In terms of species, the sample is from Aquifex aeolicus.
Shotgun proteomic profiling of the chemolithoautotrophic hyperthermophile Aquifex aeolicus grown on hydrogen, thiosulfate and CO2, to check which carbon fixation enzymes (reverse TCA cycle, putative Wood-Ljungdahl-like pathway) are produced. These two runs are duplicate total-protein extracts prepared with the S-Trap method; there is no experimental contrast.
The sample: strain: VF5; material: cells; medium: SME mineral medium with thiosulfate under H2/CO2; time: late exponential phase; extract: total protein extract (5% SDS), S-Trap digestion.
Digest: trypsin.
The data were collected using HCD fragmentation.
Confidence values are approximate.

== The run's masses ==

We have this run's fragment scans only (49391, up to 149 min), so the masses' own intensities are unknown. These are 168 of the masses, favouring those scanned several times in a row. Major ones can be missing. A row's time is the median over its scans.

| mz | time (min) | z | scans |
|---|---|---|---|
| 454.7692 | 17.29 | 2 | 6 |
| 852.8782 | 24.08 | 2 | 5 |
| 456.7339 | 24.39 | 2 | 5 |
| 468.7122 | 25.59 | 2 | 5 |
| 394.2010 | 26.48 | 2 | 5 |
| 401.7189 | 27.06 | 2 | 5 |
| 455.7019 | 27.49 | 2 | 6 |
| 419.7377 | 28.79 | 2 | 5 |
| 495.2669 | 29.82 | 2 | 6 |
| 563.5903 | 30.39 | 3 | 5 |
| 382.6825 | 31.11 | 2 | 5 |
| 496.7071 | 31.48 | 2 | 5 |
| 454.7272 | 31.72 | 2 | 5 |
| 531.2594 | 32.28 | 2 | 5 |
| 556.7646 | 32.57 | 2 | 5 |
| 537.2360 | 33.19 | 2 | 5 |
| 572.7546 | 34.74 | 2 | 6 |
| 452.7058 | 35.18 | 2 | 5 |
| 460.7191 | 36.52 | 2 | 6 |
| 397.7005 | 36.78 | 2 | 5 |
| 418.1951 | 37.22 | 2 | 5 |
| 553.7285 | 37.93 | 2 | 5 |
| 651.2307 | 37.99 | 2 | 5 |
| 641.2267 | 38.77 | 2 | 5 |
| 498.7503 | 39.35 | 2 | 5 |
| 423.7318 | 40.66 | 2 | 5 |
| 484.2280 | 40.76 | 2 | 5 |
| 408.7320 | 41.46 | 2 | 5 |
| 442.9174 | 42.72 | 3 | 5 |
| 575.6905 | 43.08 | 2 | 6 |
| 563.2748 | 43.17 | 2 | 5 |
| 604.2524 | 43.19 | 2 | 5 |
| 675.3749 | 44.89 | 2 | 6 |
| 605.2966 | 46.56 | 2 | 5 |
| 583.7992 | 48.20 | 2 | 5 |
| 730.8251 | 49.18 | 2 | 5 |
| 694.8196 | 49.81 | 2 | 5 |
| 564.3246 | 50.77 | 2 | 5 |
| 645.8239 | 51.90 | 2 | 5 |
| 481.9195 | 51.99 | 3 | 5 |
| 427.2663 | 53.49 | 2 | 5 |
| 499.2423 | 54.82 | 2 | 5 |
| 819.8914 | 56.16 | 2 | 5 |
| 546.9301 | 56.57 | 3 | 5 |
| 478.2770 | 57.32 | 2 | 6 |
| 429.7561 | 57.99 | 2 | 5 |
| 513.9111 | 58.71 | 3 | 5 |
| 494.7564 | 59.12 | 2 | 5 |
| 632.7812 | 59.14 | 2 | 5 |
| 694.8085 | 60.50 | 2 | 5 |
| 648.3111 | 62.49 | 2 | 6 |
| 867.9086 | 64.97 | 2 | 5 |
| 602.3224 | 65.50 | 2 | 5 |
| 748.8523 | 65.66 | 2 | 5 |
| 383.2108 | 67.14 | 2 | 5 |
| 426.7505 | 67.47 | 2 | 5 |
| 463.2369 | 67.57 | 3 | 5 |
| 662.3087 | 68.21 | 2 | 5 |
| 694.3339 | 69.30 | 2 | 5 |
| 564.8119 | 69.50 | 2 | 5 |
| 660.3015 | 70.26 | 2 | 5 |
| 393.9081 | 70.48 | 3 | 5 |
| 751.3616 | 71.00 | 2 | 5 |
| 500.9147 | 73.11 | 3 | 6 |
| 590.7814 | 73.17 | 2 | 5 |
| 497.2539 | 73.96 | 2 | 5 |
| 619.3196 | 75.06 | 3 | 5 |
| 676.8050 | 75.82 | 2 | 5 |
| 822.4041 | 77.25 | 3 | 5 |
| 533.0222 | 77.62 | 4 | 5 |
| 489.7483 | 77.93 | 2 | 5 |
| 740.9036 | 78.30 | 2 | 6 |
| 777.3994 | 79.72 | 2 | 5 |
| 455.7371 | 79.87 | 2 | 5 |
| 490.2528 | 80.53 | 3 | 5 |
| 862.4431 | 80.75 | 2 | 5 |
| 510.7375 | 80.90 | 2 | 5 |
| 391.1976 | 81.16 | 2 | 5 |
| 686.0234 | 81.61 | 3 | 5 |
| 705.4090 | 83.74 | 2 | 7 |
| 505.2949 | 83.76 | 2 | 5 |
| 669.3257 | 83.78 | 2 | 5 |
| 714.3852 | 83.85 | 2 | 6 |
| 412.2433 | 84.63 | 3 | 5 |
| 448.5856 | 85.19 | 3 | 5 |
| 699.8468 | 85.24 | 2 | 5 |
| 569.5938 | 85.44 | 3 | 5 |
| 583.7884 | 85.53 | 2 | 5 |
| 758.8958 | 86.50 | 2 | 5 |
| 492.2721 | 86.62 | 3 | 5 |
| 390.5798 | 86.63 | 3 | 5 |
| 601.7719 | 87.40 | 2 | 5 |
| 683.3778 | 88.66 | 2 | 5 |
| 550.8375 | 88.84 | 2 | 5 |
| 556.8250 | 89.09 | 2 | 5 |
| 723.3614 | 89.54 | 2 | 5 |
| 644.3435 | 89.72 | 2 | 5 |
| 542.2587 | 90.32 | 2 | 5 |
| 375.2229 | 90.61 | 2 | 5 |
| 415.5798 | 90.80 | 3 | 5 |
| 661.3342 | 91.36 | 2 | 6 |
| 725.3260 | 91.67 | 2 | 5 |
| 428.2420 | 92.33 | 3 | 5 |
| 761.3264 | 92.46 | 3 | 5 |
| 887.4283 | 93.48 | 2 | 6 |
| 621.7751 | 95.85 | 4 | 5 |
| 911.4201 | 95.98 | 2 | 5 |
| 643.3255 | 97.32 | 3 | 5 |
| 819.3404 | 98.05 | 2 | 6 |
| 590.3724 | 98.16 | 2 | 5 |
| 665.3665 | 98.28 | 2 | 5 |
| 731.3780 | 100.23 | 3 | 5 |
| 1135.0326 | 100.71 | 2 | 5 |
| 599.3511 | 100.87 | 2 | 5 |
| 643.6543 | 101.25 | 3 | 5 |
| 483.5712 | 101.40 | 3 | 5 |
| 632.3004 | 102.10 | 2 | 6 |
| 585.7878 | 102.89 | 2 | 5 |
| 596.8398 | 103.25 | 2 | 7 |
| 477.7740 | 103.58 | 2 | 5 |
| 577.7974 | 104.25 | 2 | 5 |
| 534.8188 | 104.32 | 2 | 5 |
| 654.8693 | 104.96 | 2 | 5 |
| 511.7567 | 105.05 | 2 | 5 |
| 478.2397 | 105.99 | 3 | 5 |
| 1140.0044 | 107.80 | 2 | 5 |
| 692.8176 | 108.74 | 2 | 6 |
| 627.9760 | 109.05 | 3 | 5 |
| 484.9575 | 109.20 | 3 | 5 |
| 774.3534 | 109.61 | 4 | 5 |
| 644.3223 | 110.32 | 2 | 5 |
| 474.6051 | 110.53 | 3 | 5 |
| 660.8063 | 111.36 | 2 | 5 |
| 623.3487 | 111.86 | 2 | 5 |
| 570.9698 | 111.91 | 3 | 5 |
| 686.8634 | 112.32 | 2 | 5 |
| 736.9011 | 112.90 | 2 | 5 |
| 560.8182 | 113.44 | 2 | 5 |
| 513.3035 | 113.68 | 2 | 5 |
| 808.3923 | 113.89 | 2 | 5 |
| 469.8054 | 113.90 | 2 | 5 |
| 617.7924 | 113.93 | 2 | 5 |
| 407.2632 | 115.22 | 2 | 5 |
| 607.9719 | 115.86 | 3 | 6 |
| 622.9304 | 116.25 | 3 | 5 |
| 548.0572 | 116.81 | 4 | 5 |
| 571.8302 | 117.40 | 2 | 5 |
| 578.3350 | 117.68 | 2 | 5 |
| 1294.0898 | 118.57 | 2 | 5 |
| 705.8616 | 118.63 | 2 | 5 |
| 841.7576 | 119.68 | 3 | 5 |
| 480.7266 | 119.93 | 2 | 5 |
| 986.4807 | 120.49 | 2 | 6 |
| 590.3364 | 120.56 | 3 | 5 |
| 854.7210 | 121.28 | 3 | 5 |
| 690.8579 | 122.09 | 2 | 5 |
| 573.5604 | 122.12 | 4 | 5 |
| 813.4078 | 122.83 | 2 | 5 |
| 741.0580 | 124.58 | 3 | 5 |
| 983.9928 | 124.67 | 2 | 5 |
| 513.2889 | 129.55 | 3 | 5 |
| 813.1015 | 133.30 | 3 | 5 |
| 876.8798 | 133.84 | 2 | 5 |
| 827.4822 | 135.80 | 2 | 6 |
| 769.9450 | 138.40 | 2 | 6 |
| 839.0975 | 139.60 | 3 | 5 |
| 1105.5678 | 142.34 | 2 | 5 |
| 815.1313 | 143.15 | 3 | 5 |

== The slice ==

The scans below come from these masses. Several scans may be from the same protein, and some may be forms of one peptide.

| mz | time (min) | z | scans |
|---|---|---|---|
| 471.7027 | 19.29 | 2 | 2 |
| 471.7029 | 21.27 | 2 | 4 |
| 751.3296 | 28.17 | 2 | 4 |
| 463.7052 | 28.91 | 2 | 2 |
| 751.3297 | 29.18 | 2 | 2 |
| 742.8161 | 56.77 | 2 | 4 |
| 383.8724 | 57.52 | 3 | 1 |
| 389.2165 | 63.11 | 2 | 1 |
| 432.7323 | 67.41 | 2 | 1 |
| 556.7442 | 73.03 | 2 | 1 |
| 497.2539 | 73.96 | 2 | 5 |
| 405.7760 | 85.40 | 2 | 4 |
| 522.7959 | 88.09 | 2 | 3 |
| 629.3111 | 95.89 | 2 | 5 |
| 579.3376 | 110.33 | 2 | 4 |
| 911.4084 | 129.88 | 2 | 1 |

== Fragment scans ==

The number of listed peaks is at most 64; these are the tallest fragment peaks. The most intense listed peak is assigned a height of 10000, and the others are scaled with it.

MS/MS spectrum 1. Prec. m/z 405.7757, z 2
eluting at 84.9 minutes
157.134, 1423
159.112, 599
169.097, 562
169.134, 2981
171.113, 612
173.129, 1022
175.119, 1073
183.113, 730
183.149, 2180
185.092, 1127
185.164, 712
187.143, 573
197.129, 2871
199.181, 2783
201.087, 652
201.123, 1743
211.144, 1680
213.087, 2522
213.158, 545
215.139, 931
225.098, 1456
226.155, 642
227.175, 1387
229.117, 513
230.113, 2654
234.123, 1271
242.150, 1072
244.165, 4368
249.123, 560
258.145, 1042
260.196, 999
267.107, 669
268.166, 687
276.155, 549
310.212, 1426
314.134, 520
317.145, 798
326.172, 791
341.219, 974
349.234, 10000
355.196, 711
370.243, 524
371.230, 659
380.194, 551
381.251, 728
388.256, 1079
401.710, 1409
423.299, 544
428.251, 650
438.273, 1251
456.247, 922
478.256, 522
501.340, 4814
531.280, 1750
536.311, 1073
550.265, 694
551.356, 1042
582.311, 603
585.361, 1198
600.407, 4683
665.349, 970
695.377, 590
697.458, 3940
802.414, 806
Proposed peptides: none found

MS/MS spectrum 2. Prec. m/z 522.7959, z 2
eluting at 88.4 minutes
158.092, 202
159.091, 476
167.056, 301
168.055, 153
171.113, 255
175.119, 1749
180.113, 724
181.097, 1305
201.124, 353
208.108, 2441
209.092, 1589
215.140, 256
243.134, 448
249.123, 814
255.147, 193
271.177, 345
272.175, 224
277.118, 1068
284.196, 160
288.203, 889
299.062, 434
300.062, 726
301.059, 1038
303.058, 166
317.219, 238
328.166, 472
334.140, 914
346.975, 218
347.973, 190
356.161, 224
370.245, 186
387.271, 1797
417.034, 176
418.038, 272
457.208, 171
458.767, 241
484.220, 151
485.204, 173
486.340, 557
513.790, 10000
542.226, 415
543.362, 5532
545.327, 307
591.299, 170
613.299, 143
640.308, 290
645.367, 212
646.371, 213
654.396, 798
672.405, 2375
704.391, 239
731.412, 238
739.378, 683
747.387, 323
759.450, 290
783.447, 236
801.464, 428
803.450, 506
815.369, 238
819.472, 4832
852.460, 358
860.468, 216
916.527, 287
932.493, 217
Proposed peptides:
1) QPFEGVVIR | firm
Marked peaks:
* 158.092 = y1-NH3
* 175.119 = y1
* 208.108 = b2-H2O
* 209.092 = b2-NH3
* 249.123 = int. FE-CO
* 271.177 = y2-NH3
* 277.118 = int. FE
* 288.203 = y2
* 334.140 = int. FEG
* 356.161 = b3-NH3
* 370.245 = y3-NH3
* 387.271 = y3
* 458.767 = y8²⁺
* 484.220 = b4-H2O
* 485.204 = b4-NH3
* 486.340 = y4
* 513.790 = precursor-H2O²⁺
* 542.226 = b5-NH3
* 543.362 = y5
* 640.308 = b6-H2O
* 654.396 = y6-H2O
* 672.405 = y6
* 739.378 = b7-H2O
* 801.464 = y7-H2O
* 819.472 = y7
* 852.460 = b8-H2O
* 916.527 = y8

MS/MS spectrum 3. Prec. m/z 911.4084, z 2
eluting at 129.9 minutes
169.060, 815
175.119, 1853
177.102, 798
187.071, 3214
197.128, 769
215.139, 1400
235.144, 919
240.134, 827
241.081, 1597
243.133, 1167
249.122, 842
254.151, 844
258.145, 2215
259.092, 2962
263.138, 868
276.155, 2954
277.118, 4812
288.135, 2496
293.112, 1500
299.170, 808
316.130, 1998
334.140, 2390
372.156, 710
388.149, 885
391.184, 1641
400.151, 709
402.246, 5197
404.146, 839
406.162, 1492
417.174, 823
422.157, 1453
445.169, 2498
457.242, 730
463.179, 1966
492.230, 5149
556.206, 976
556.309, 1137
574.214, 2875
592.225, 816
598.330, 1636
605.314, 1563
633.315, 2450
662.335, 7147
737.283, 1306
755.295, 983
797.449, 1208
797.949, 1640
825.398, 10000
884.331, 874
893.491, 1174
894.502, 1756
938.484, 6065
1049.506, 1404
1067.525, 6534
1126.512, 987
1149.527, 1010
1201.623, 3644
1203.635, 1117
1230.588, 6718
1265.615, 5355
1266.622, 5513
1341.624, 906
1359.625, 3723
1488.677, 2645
Proposed peptides:
1) EGFEEYEIYGLTDEK | firm
Marked peaks:
* 169.060 = b2-H2O
* 187.071 = b2
* 197.128 = int. LT-H2O
* 215.139 = int. LT
* 241.081 = int. EE-H2O
* 243.133 = int. EI
* 249.122 = int. FE-CO
* 258.145 = y2-H2O
* 259.092 = int. EE
* 276.155 = y2
* 277.118 = int. FE
* 293.112 = int. EY
* 316.130 = b3-H2O
* 334.140 = b3
* 388.149 = int. FEE-H2O
* 391.184 = y3
* 404.146 = int. EEY-H2O
* 406.162 = int. FEE
* 422.157 = int. EEY
* 445.169 = b4-H2O
* 463.179 = b4
* 492.230 = y4
* 574.214 = b5-H2O
* 592.225 = b5
* 605.314 = y5
* 662.335 = y6
* 737.283 = b6-H2O
* 755.295 = b6
* 825.398 = y7
* 884.331 = b7
* 938.484 = y8
* 1049.506 = y9-H2O
* 1067.525 = y9
* 1230.588 = y10
* 1341.624 = y11-H2O
* 1359.625 = y11
* 1488.677 = y12

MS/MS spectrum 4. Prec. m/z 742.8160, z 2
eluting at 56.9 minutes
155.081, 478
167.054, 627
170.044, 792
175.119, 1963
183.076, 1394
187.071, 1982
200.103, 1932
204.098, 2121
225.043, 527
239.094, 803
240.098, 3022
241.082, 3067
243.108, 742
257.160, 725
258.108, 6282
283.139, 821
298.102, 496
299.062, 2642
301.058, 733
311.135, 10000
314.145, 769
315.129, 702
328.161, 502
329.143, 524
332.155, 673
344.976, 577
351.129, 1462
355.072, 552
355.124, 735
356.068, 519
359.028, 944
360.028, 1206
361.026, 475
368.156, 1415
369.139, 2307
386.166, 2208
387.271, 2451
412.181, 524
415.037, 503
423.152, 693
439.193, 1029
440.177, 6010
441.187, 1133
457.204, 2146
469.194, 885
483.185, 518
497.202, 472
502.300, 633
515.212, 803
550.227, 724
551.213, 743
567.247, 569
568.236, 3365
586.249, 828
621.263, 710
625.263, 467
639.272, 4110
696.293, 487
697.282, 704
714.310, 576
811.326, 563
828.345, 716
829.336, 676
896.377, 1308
Proposed peptides:
1) [-17.0265]-QAQEQAQEQEQNA | firm
Marked peaks:
* 155.081 = a2
* 183.076 = b2
* 187.071 = y2-NH3
* 200.103 = int. AQ
* 204.098 = y2
* 240.098 = int. QE-H2O
* 243.108 = int. QN
* 258.108 = int. QE
* 283.139 = a3
* 311.135 = b3
* 314.145 = y3-H2O
* 315.129 = y3-NH3
* 328.161 = int. QAQ
* 329.143 = int. AQE
* 332.155 = y3
* 368.156 = int. QEQ-H2O
* 386.166 = int. QEQ
* 412.181 = a4
* 423.152 = b4-NH3
* 440.177 = b4
* 457.204 = int. AQEQ
* 515.212 = int. QEQE
* 550.227 = b5-H2O
* 551.213 = b5-NH3
* 568.236 = b5
* 621.263 = b6-H2O
* 639.272 = b6
* 828.345 = y7-H2O
* 829.336 = y7-NH3
* 896.377 = b8

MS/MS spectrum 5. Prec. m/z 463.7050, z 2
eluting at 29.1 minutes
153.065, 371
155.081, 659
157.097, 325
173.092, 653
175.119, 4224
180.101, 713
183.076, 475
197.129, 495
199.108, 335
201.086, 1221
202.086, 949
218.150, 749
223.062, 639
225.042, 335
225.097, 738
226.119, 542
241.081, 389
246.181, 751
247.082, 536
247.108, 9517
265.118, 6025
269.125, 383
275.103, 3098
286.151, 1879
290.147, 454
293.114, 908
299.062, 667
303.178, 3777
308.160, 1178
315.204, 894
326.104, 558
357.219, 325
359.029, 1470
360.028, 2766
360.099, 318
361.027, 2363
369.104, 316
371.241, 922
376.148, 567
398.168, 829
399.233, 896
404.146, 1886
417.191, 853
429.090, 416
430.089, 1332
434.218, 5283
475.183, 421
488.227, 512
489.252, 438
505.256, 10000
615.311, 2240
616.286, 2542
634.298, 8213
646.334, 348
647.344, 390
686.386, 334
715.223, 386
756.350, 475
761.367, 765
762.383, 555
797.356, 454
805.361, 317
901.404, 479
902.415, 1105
Proposed peptides:
1) EYEAMQR | firm
Marked peaks:
* 173.092 = int. EA-CO
* 175.119 = y1
* 183.076 = int. EA-H2O
* 201.086 = int. EA
* 265.118 = a2
* 275.103 = b2-H2O
* 286.151 = y2-NH3
* 293.114 = b2
* 303.178 = y2
* 404.146 = b3-H2O
* 417.191 = y3-NH3
* 434.218 = y3
* 475.183 = b4-H2O
* 488.227 = y4-NH3
* 505.256 = y4
* 616.286 = y5-H2O
* 634.298 = y5
* 797.356 = y6

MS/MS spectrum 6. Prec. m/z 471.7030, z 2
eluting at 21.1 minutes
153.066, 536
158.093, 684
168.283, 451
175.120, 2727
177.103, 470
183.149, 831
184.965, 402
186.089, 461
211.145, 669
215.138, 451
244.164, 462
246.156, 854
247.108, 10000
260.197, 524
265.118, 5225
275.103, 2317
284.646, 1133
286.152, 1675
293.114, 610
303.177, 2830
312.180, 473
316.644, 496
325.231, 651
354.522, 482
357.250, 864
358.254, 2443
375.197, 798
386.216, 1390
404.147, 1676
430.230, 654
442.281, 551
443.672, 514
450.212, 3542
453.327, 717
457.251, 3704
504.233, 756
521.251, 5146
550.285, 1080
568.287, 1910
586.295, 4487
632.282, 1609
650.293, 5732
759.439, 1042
Against scan 5, this peptide measures about 16.00 Da heavier. Recurring here: scan 5's b2, y1 and y2. Shifted by that mass: scan 5's y3 to 450.212, y4 to 521.251, y5 to 650.293.
Proposed peptides:
1) EYEAM[+15.9949]QR | firm
Marked peaks:
* 158.093 = y1-NH3
* 175.120 = y1
* 265.118 = a2
* 275.103 = b2-H2O
* 286.152 = y2-NH3
* 293.114 = b2
* 303.177 = y2
* 316.644 = y5-H2O²⁺
* 386.216 = y3-CH4SO
* 404.147 = b3-H2O
* 450.212 = y3
* 457.251 = y4-CH4SO
* 521.251 = y4
* 586.295 = y5-CH4SO
* 632.282 = y5-H2O
* 650.293 = y5

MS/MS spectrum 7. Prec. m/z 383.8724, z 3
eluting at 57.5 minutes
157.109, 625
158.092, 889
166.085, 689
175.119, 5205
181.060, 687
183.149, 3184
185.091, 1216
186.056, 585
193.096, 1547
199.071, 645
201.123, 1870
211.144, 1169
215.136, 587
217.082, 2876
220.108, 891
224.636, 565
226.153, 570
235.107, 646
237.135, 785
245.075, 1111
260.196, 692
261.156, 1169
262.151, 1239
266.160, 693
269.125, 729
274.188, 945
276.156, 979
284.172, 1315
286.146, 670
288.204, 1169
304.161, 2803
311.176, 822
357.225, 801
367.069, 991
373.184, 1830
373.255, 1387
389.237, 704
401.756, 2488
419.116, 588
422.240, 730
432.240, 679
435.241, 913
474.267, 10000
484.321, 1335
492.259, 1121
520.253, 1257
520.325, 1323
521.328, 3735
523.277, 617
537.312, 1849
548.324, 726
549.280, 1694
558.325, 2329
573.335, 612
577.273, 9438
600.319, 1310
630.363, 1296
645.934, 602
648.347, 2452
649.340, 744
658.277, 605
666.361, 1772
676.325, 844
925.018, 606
Proposed peptides:
1) RESFGVGIER | firm
Marked peaks:
* 157.109 = y1-H2O
* 158.092 = y1-NH3
* 175.119 = y1
* 269.125 = b2-NH3
* 304.161 = y2
* 373.184 = b3
* 474.267 = y4
* 492.259 = a4
* 520.253 = b4
* 549.280 = a5
* 573.335 = y5
* 577.273 = b5

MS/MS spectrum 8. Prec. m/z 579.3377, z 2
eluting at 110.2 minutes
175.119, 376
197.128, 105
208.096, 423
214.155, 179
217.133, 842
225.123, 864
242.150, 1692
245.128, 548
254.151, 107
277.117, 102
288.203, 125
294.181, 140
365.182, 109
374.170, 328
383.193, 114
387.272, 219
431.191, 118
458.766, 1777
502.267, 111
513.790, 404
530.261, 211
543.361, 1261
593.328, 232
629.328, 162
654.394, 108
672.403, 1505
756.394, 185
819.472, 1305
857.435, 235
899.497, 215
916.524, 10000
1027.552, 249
Against scan 2, this peptide measures about 113.08 Da heavier. The peaks in common include scan 2's y1, y2, y3, y5, y6, y7, y8 and y8²⁺.
Proposed peptides:
1) IQPFEGVVIR | firm
Marked peaks:
* 175.119 = y1
* 214.155 = a2
* 217.133 = int. PF-CO
* 225.123 = b2-NH3
* 242.150 = b2
* 245.128 = int. PF
* 277.117 = int. FE
* 288.203 = y2
* 374.170 = int. PFE
* 387.272 = y3
* 431.191 = int. PFEG
* 458.766 = y8²⁺
* 513.790 = y9-H2O²⁺
* 530.261 = int. PFEGV
* 543.361 = y5
* 629.328 = int. PFEGVV
* 654.394 = y6-H2O
* 672.403 = y6
* 819.472 = y7
* 899.497 = y8-NH3
* 916.524 = y8
* 1027.552 = y9-NH3

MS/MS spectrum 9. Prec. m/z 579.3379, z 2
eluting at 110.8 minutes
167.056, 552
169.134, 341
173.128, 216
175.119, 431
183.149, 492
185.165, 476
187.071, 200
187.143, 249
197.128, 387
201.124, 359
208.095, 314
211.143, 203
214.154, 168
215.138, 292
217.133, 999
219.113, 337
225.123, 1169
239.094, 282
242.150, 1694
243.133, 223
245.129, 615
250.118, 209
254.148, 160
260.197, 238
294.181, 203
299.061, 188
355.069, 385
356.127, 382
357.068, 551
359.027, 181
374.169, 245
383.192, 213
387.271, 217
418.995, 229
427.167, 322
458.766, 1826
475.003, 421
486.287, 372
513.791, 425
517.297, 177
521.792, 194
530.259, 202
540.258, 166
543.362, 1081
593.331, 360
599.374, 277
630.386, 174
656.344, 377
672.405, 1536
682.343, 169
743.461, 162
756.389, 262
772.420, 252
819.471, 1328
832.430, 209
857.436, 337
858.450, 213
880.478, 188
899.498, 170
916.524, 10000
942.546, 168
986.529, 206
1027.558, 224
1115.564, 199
Same precursor as scan 8. Shared peaks include that scan's b2, y1, y3, y5, y6, y7, y8 and y8²⁺.
Proposed peptides:
1) IQPFEGVVIR | firm
Marked peaks:
* 175.119 = y1
* 187.071 = int. EG
* 214.154 = a2
* 217.133 = int. PF-CO
* 225.123 = b2-NH3
* 242.150 = b2
* 245.129 = int. PF
* 374.169 = int. PFE
* 387.271 = y3
* 458.766 = y8²⁺
* 513.791 = y9-H2O²⁺
* 530.259 = int. PFEGV
* 543.362 = y5
* 672.405 = y6
* 819.471 = y7
* 899.498 = y8-NH3
* 916.524 = y8
* 1027.558 = y9-NH3

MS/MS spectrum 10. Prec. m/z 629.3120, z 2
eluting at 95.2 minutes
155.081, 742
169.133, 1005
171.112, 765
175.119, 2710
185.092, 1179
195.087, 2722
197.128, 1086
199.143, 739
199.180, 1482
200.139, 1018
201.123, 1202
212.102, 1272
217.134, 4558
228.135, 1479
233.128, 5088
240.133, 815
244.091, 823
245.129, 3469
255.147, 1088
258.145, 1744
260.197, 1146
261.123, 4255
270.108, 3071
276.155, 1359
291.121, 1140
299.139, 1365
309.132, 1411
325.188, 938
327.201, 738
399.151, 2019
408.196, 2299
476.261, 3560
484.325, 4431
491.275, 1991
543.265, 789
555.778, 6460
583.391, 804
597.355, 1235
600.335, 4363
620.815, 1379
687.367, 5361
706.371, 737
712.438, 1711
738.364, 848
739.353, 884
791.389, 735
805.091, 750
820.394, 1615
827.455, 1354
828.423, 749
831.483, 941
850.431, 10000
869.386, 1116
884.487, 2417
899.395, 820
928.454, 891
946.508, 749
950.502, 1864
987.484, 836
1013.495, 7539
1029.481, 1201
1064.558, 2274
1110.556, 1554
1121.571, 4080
Proposed peptides:
1) FPYYSPNIEK | firm
Marked peaks:
* 217.134 = a2
* 245.129 = b2
* 258.145 = y2-H2O
* 276.155 = y2
* 325.188 = int. PNI
* 408.196 = b3
* 555.778 = y9²⁺
* 600.335 = y5
* 687.367 = y6
* 850.431 = y7
* 869.386 = b7
* 1013.495 = y8
* 1110.556 = y9

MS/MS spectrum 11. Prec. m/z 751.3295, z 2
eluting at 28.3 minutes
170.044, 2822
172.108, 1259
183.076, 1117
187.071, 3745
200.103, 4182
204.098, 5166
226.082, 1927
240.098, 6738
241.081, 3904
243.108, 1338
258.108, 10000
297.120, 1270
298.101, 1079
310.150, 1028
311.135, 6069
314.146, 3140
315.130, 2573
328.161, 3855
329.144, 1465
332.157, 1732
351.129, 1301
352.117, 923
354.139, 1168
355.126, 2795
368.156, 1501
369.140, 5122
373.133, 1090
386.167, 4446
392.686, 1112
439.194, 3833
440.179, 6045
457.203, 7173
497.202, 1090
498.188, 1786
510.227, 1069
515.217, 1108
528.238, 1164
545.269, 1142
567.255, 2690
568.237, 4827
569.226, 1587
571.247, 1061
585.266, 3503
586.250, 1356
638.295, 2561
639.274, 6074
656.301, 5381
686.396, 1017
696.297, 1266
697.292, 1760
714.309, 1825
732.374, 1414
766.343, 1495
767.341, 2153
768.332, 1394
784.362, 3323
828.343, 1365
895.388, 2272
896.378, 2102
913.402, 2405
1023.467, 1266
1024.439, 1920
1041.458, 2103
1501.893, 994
Against scan 4, this peptide measures about 17.03 Da heavier. Shared peaks include scan 4's y2 and y3. Shifted by that mass: scan 4's b2 to 200.103, b3 to 328.161, b4 to 457.203, b5 to 585.266, b6 to 656.301.
Proposed peptides:
1) QAQEQAQEQEQNA | firm
Marked peaks:
* 172.108 = a2
* 183.076 = b2-NH3
* 187.071 = y2-NH3
* 200.103 = b2
* 204.098 = y2
* 240.098 = int. QE-H2O
* 243.108 = int. QN
* 258.108 = int. QE
* 310.150 = b3-H2O
* 311.135 = b3-NH3
* 314.146 = y3-H2O
* 315.130 = y3-NH3
* 328.161 = b3
* 329.144 = int. AQE
* 332.157 = y3
* 368.156 = int. QEQ-H2O
* 386.167 = int. QEQ
* 439.194 = b4-H2O
* 440.179 = b4-NH3
* 457.203 = b4
* 567.255 = b5-H2O
* 568.237 = b5-NH3
* 571.247 = y5-H2O
* 585.266 = b5
* 638.295 = b6-H2O
* 639.274 = b6-NH3
* 656.301 = b6
* 766.343 = b7-H2O
* 767.341 = b7-NH3
* 784.362 = b7
* 828.343 = y7-H2O
* 895.388 = b8-H2O
* 896.378 = b8-NH3
* 913.402 = b8
* 1024.439 = b9-NH3
* 1041.458 = b9

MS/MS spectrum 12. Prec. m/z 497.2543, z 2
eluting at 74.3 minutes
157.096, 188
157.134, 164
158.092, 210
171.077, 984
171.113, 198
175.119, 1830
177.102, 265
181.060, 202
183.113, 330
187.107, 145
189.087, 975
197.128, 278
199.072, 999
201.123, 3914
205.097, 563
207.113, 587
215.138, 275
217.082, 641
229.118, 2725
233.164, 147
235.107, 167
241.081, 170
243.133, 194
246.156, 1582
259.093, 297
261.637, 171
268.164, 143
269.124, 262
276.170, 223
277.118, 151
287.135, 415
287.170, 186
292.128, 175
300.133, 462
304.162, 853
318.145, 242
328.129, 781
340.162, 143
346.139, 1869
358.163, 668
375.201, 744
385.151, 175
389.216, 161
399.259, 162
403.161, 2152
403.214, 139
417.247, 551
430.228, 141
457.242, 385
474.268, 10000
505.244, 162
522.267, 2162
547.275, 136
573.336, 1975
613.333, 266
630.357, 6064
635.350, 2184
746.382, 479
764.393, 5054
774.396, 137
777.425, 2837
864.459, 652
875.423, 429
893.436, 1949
Compared with scan 7, this peptide measures about 156.10 Da lighter. The peaks in common include scan 7's y1, y2, y4 and y5. Shifted by that mass: scan 7's b3 to 217.082 (b2 here).
Proposed peptides:
1) ESFGVGIER | firm
Marked peaks:
* 157.096 = int. GV
* 158.092 = y1-NH3
* 171.113 = int. GI
* 175.119 = y1
* 177.102 = int. FG-CO
* 189.087 = a2
* 199.072 = b2-H2O
* 205.097 = int. FG
* 207.113 = int. SF-CO
* 215.138 = int. IE-CO
* 217.082 = b2
* 235.107 = int. SF
* 243.133 = int. IE
* 287.135 = y2-NH3
* 287.170 = y5²⁺
* 292.128 = int. SFG
* 304.162 = y2
* 346.139 = b3-H2O
* 389.216 = y7²⁺
* 403.161 = b4-H2O
* 417.247 = y3
* 457.242 = y4-NH3
* 474.268 = y4
* 573.336 = y5
* 613.333 = y6-NH3
* 630.357 = y6
* 777.425 = y7
* 864.459 = y8

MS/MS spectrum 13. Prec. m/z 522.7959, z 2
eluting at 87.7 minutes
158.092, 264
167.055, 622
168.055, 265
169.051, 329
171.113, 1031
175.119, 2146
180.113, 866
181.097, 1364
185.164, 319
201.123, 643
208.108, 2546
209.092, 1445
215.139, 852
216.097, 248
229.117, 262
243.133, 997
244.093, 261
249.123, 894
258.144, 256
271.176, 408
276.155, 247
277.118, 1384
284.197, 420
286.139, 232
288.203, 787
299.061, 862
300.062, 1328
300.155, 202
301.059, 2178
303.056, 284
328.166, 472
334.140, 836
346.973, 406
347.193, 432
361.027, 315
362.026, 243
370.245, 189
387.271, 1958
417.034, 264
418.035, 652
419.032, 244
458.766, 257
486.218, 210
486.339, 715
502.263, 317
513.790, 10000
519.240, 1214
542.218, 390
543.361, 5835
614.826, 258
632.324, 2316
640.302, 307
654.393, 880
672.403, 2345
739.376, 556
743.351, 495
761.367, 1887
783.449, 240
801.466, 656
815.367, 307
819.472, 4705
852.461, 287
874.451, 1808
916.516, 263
Same precursor as scan 2. Shared peaks include scan 2's y2, y3, y4, y5, y6, y7, y8 and y8²⁺.
Proposed peptides:
1) QPFEGVVIR | firm
Marked peaks:
* 158.092 = y1-NH3
* 175.119 = y1
* 208.108 = b2-H2O
* 209.092 = b2-NH3
* 249.123 = int. FE-CO
* 271.176 = y2-NH3
* 277.118 = int. FE
* 286.139 = int. EGV
* 288.203 = y2
* 334.140 = int. FEG
* 370.245 = y3-NH3
* 387.271 = y3
* 458.766 = y8²⁺
* 486.339 = y4
* 513.790 = precursor-H2O²⁺
* 543.361 = y5
* 654.393 = y6-H2O
* 672.403 = y6
* 739.376 = b7-H2O
* 801.466 = y7-H2O
* 819.472 = y7
* 852.461 = b8-H2O
* 916.516 = y8

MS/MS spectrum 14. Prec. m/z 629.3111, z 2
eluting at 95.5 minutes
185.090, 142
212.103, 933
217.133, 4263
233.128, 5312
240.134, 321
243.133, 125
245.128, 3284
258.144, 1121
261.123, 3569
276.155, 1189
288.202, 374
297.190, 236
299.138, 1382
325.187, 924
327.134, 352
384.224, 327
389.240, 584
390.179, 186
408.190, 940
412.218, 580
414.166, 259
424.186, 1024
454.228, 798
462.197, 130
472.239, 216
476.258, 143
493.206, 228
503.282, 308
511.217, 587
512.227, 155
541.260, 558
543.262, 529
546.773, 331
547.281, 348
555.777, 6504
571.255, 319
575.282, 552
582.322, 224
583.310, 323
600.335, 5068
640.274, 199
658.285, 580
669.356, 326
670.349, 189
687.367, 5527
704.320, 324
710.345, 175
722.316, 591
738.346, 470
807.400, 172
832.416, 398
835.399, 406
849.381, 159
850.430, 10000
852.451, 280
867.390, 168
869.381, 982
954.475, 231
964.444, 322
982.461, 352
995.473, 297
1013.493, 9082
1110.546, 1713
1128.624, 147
Same precursor as scan 10 and at about the same time. Recurring here: that scan's b7, y2, y5, y6, y7, y8, y9 and y9²⁺.
Proposed peptides:
1) FPYYSPNIEK | firm
Marked peaks:
* 185.090 = int. SP
* 212.103 = int. PN
* 217.133 = a2
* 233.128 = int. PY-CO
* 243.133 = int. IE
* 245.128 = b2
* 258.144 = y2-H2O
* 261.123 = int. PY
* 276.155 = y2
* 299.138 = int. YY-CO
* 325.187 = int. PNI
* 327.134 = int. YY
* 389.240 = y3
* 390.179 = b3-H2O
* 408.190 = b3
* 412.218 = int. SPNI
* 414.166 = int. YYS
* 424.186 = int. PYY
* 454.228 = int. PNIE
* 462.197 = int. YSPN
* 503.282 = y4
* 511.217 = int. PYYS
* 543.262 = a4
* 546.773 = y9-H2O²⁺
* 555.777 = y9²⁺
* 571.255 = b4
* 582.322 = y5-H2O
* 583.310 = y5-NH3
* 600.335 = y5
* 640.274 = b5-H2O
* 658.285 = b5
* 669.356 = y6-H2O
* 687.367 = y6
* 722.316 = int. PYYSPN
* 832.416 = y7-H2O
* 850.430 = y7
* 869.381 = b7
* 954.475 = a8
* 982.461 = b8
* 1013.493 = y8
* 1110.546 = y9

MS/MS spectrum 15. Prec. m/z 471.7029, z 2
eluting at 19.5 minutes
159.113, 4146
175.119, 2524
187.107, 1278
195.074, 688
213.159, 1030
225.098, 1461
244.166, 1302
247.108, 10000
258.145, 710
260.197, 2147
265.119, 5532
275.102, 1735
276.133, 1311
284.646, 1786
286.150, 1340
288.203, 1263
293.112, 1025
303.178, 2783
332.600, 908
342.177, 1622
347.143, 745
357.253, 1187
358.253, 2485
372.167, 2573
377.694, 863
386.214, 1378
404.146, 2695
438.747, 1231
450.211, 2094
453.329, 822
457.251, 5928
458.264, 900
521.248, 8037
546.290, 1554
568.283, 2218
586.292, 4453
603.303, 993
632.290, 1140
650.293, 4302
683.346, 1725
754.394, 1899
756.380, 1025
The same precursor as scan 6, but 2 min earlier. The peaks in common include that scan's b2, y1, y2, y3, y4 and y5.
Proposed peptides:
1) EYEAM[+15.9949]QR | firm
Marked peaks:
* 175.119 = y1
* 265.119 = a2
* 275.102 = b2-H2O
* 286.150 = y2-NH3
* 293.112 = b2
* 303.178 = y2
* 386.214 = y3-CH4SO
* 404.146 = b3-H2O
* 450.211 = y3
* 457.251 = y4-CH4SO
* 521.248 = y4
* 586.292 = y5-CH4SO
* 650.293 = y5

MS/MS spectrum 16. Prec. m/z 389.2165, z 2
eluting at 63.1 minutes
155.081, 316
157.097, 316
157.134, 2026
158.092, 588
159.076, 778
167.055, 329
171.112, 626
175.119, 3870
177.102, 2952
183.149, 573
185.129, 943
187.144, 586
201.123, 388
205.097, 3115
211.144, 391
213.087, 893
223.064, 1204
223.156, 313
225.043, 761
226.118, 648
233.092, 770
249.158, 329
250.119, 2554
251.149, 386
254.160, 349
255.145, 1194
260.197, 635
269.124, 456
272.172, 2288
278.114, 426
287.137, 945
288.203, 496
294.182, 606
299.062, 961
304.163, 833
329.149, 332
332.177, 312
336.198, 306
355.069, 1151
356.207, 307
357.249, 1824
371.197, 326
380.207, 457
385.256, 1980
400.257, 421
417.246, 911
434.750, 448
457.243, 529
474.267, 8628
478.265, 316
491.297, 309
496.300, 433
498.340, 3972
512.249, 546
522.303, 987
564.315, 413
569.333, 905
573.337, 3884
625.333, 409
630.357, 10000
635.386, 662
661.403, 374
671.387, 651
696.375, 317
Against scan 12, the neutral mass is about 216.08 Da lighter. Recurring here: scan 12's y1, y3, y5 and y6.
Proposed peptides:
1) FGVGIER | firm
Marked peaks:
* 157.097 = int. GV
* 158.092 = y1-NH3
* 171.112 = int. GI
* 175.119 = y1
* 177.102 = a2
* 205.097 = b2
* 287.137 = y2-NH3
* 304.163 = b3
* 380.207 = precursor-H2O²⁺
* 417.246 = y3
* 457.243 = y4-NH3
* 474.267 = b5
* 573.337 = y5
* 630.357 = y6

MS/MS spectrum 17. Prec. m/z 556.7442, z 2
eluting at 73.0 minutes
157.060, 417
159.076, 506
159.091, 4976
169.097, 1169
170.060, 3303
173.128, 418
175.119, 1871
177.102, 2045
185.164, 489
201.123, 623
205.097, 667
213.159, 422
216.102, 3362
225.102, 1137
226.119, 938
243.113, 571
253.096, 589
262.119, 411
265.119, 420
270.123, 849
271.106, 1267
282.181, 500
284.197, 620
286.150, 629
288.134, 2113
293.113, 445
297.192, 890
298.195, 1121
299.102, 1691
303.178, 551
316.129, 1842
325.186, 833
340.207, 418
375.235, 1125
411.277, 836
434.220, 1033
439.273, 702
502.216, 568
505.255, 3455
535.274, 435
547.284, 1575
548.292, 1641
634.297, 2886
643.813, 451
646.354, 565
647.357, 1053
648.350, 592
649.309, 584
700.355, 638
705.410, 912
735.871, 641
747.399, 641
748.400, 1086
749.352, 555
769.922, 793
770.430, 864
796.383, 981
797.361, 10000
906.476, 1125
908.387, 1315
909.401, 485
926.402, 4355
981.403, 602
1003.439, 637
Against scan 5, the neutral mass is about 186.08 Da heavier. The peaks in common include scan 5's y1, y2, y3, y4, y5 and y6.
Proposed peptides:
1) WEYEAMQR | firm
Marked peaks:
* 159.091 = imm. W
* 175.119 = y1
* 265.119 = int. EY-CO
* 286.150 = y2-NH3
* 288.134 = a2
* 293.113 = int. EY
* 303.178 = y2
* 316.129 = b2
* 434.220 = y3
* 505.255 = y4
* 634.297 = y5
* 797.361 = y6
* 908.387 = y7-H2O
* 926.402 = y7

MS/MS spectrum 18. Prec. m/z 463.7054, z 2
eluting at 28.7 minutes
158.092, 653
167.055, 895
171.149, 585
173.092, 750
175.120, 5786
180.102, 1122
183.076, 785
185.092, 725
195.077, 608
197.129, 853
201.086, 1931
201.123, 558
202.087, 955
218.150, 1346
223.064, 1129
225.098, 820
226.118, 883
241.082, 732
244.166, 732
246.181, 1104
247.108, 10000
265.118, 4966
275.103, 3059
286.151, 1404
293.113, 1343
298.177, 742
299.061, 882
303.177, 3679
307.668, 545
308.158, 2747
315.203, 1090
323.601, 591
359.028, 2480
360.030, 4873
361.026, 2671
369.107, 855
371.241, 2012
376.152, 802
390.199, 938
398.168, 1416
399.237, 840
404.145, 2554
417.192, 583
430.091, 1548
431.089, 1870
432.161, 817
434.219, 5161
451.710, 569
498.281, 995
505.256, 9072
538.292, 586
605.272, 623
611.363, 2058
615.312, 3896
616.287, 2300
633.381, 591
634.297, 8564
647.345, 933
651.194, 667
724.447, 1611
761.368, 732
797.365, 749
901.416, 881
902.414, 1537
The same precursor as scan 5 and at about the same time. The peaks in common include that scan's b2, y1, y2, y3, y4, y5 and y6.
Proposed peptides:
1) EYEAMQR | firm
Marked peaks:
* 158.092 = y1-NH3
* 173.092 = int. EA-CO
* 175.120 = y1
* 183.076 = int. EA-H2O
* 201.086 = int. EA
* 265.118 = a2
* 275.103 = b2-H2O
* 286.151 = y2-NH3
* 293.113 = b2
* 303.177 = y2
* 404.145 = b3-H2O
* 417.192 = y3-NH3
* 434.219 = y3
* 505.256 = y4
* 616.287 = y5-H2O
* 634.297 = y5
* 797.365 = y6

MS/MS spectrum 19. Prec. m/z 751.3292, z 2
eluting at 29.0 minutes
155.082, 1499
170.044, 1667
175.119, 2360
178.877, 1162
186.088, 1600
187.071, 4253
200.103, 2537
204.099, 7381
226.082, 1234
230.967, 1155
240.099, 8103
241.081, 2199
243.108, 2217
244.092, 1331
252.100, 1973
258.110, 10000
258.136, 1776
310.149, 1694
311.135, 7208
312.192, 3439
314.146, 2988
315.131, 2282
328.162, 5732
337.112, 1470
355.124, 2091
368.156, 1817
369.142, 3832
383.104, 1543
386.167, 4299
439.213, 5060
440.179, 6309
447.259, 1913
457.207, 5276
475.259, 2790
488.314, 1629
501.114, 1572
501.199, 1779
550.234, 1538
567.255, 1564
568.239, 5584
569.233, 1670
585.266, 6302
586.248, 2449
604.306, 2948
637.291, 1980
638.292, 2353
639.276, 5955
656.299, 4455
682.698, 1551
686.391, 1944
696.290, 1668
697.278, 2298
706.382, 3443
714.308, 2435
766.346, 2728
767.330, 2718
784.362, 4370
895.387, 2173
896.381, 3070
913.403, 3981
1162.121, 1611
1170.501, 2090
Same precursor as scan 11. Recurring here: scan 11's b2, b3, b4, b5, b6, b7, b8 and y2.
Proposed peptides:
1) QAQEQAQEQEQNA | firm
Marked peaks:
* 186.088 = y2-H2O
* 187.071 = y2-NH3
* 200.103 = b2
* 204.099 = y2
* 240.099 = int. QE-H2O
* 243.108 = int. QN
* 258.110 = int. QE
* 310.149 = b3-H2O
* 311.135 = b3-NH3
* 314.146 = y3-H2O
* 315.131 = y3-NH3
* 328.162 = b3
* 368.156 = int. QEQ-H2O
* 386.167 = int. QEQ
* 440.179 = b4-NH3
* 457.207 = b4
* 567.255 = b5-H2O
* 568.239 = b5-NH3
* 585.266 = b5
* 638.292 = b6-H2O
* 639.276 = b6-NH3
* 656.299 = b6
* 766.346 = b7-H2O
* 767.330 = b7-NH3
* 784.362 = b7
* 895.387 = b8-H2O
* 896.381 = b8-NH3
* 913.403 = b8
* 1170.501 = b10

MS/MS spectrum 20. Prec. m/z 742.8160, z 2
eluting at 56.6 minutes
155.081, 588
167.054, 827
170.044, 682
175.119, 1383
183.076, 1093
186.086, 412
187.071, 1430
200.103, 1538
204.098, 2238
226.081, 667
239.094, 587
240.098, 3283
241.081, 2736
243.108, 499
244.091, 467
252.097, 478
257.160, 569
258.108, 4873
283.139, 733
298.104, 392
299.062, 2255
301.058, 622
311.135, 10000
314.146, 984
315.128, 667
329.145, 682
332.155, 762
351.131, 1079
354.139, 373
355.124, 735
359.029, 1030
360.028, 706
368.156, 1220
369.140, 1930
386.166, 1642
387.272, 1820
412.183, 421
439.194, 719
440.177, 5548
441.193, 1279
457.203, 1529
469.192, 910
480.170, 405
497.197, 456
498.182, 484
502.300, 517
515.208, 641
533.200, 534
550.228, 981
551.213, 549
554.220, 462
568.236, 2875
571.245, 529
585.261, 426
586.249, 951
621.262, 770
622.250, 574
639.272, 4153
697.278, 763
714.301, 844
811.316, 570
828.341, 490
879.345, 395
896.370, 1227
Same precursor as scan 4 and at about the same time. The peaks in common include that scan's b2, b3, b4, b5, b6, b8, y2 and y3.
Proposed peptides:
1) [-17.0265]-QAQEQAQEQEQNA | firm
Marked peaks:
* 155.081 = a2
* 183.076 = b2
* 186.086 = y2-H2O
* 187.071 = y2-NH3
* 200.103 = int. AQ
* 204.098 = y2
* 240.098 = int. QE-H2O
* 243.108 = int. QN
* 258.108 = int. QE
* 283.139 = a3
* 311.135 = b3
* 314.146 = y3-H2O
* 315.128 = y3-NH3
* 329.145 = int. AQE
* 332.155 = y3
* 368.156 = int. QEQ-H2O
* 386.166 = int. QEQ
* 412.183 = a4
* 440.177 = b4
* 457.203 = int. AQEQ
* 515.208 = int. QEQE
* 550.228 = b5-H2O
* 551.213 = b5-NH3
* 568.236 = b5
* 571.245 = y5-H2O
* 621.262 = b6-H2O
* 622.250 = b6-NH3
* 639.272 = b6
* 828.341 = y7-H2O
* 879.345 = b8-NH3
* 896.370 = b8

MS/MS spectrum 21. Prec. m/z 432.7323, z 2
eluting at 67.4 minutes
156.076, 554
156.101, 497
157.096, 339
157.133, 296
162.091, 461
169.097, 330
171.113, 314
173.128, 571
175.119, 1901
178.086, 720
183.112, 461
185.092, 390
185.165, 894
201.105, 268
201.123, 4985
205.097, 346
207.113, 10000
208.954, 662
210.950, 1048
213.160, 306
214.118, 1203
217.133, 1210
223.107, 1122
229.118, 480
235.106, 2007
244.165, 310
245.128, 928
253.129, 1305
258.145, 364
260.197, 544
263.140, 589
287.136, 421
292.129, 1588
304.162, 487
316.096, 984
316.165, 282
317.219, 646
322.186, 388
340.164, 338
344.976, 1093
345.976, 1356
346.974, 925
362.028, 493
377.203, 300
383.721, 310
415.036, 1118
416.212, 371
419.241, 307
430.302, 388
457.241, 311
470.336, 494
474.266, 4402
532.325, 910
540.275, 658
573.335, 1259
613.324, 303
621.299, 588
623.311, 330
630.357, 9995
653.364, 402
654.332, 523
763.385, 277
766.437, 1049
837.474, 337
Against scan 16, the neutral mass is about 87.03 Da heavier. Shared peaks include scan 16's y1, y5 and y6. Moved by the same mass: scan 16's b2 to 292.129 (b3 here).
Proposed peptides:
1) SFGVGIER | firm
Marked peaks:
* 157.096 = int. GV
* 171.113 = int. GI
* 175.119 = y1
* 205.097 = int. FG
* 207.113 = a2
* 214.118 = int. GVG
* 235.106 = b2
* 287.136 = y2-NH3
* 292.129 = b3
* 304.162 = y2
* 457.241 = y4-NH3
* 474.266 = y4
* 573.335 = y5
* 613.324 = y6-NH3
* 630.357 = y6

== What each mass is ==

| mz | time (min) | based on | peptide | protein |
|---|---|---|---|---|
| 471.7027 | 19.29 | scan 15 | EYEAM[+15.9949]QR | rplS |
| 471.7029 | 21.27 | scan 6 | EYEAM[+15.9949]QR | rplS |
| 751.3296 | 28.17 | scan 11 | QAQEQAQEQEQNA | rplS |
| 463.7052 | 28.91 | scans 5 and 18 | EYEAMQR | rplS |
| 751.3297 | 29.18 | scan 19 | QAQEQAQEQEQNA | rplS |
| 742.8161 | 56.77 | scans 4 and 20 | [-17.0265]-QAQEQAQEQEQNA | rplS |
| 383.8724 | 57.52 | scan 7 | RESFGVGIER | rplS |
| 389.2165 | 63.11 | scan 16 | FGVGIER | rplS |
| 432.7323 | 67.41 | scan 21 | SFGVGIER | rplS |
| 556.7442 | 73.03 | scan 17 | WEYEAMQR | rplS |
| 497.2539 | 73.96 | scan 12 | ESFGVGIER | rplS |
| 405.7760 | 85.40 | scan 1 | unassigned | - |
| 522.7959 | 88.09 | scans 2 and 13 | QPFEGVVIR | rplS |
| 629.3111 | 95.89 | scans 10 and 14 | FPYYSPNIEK | rplS |
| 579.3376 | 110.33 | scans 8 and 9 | IQPFEGVVIR | rplS |
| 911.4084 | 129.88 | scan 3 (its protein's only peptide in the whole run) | EGFEEYEIYGLTDEK | lpxB (rests on one peptide) |

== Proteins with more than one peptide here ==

- Scans 2, 4, 5, 6, 7, 8, 9, 10, 11, 12, 13, 14, 15, 16, 17, 18, 19, 20 and 21: 10 peptides of Large ribosomal subunit protein bL19 (rplS, O67767). These scans cover residues 42-51, 65-74, 76-85, 120-127 and 142-154 of its 154 residues.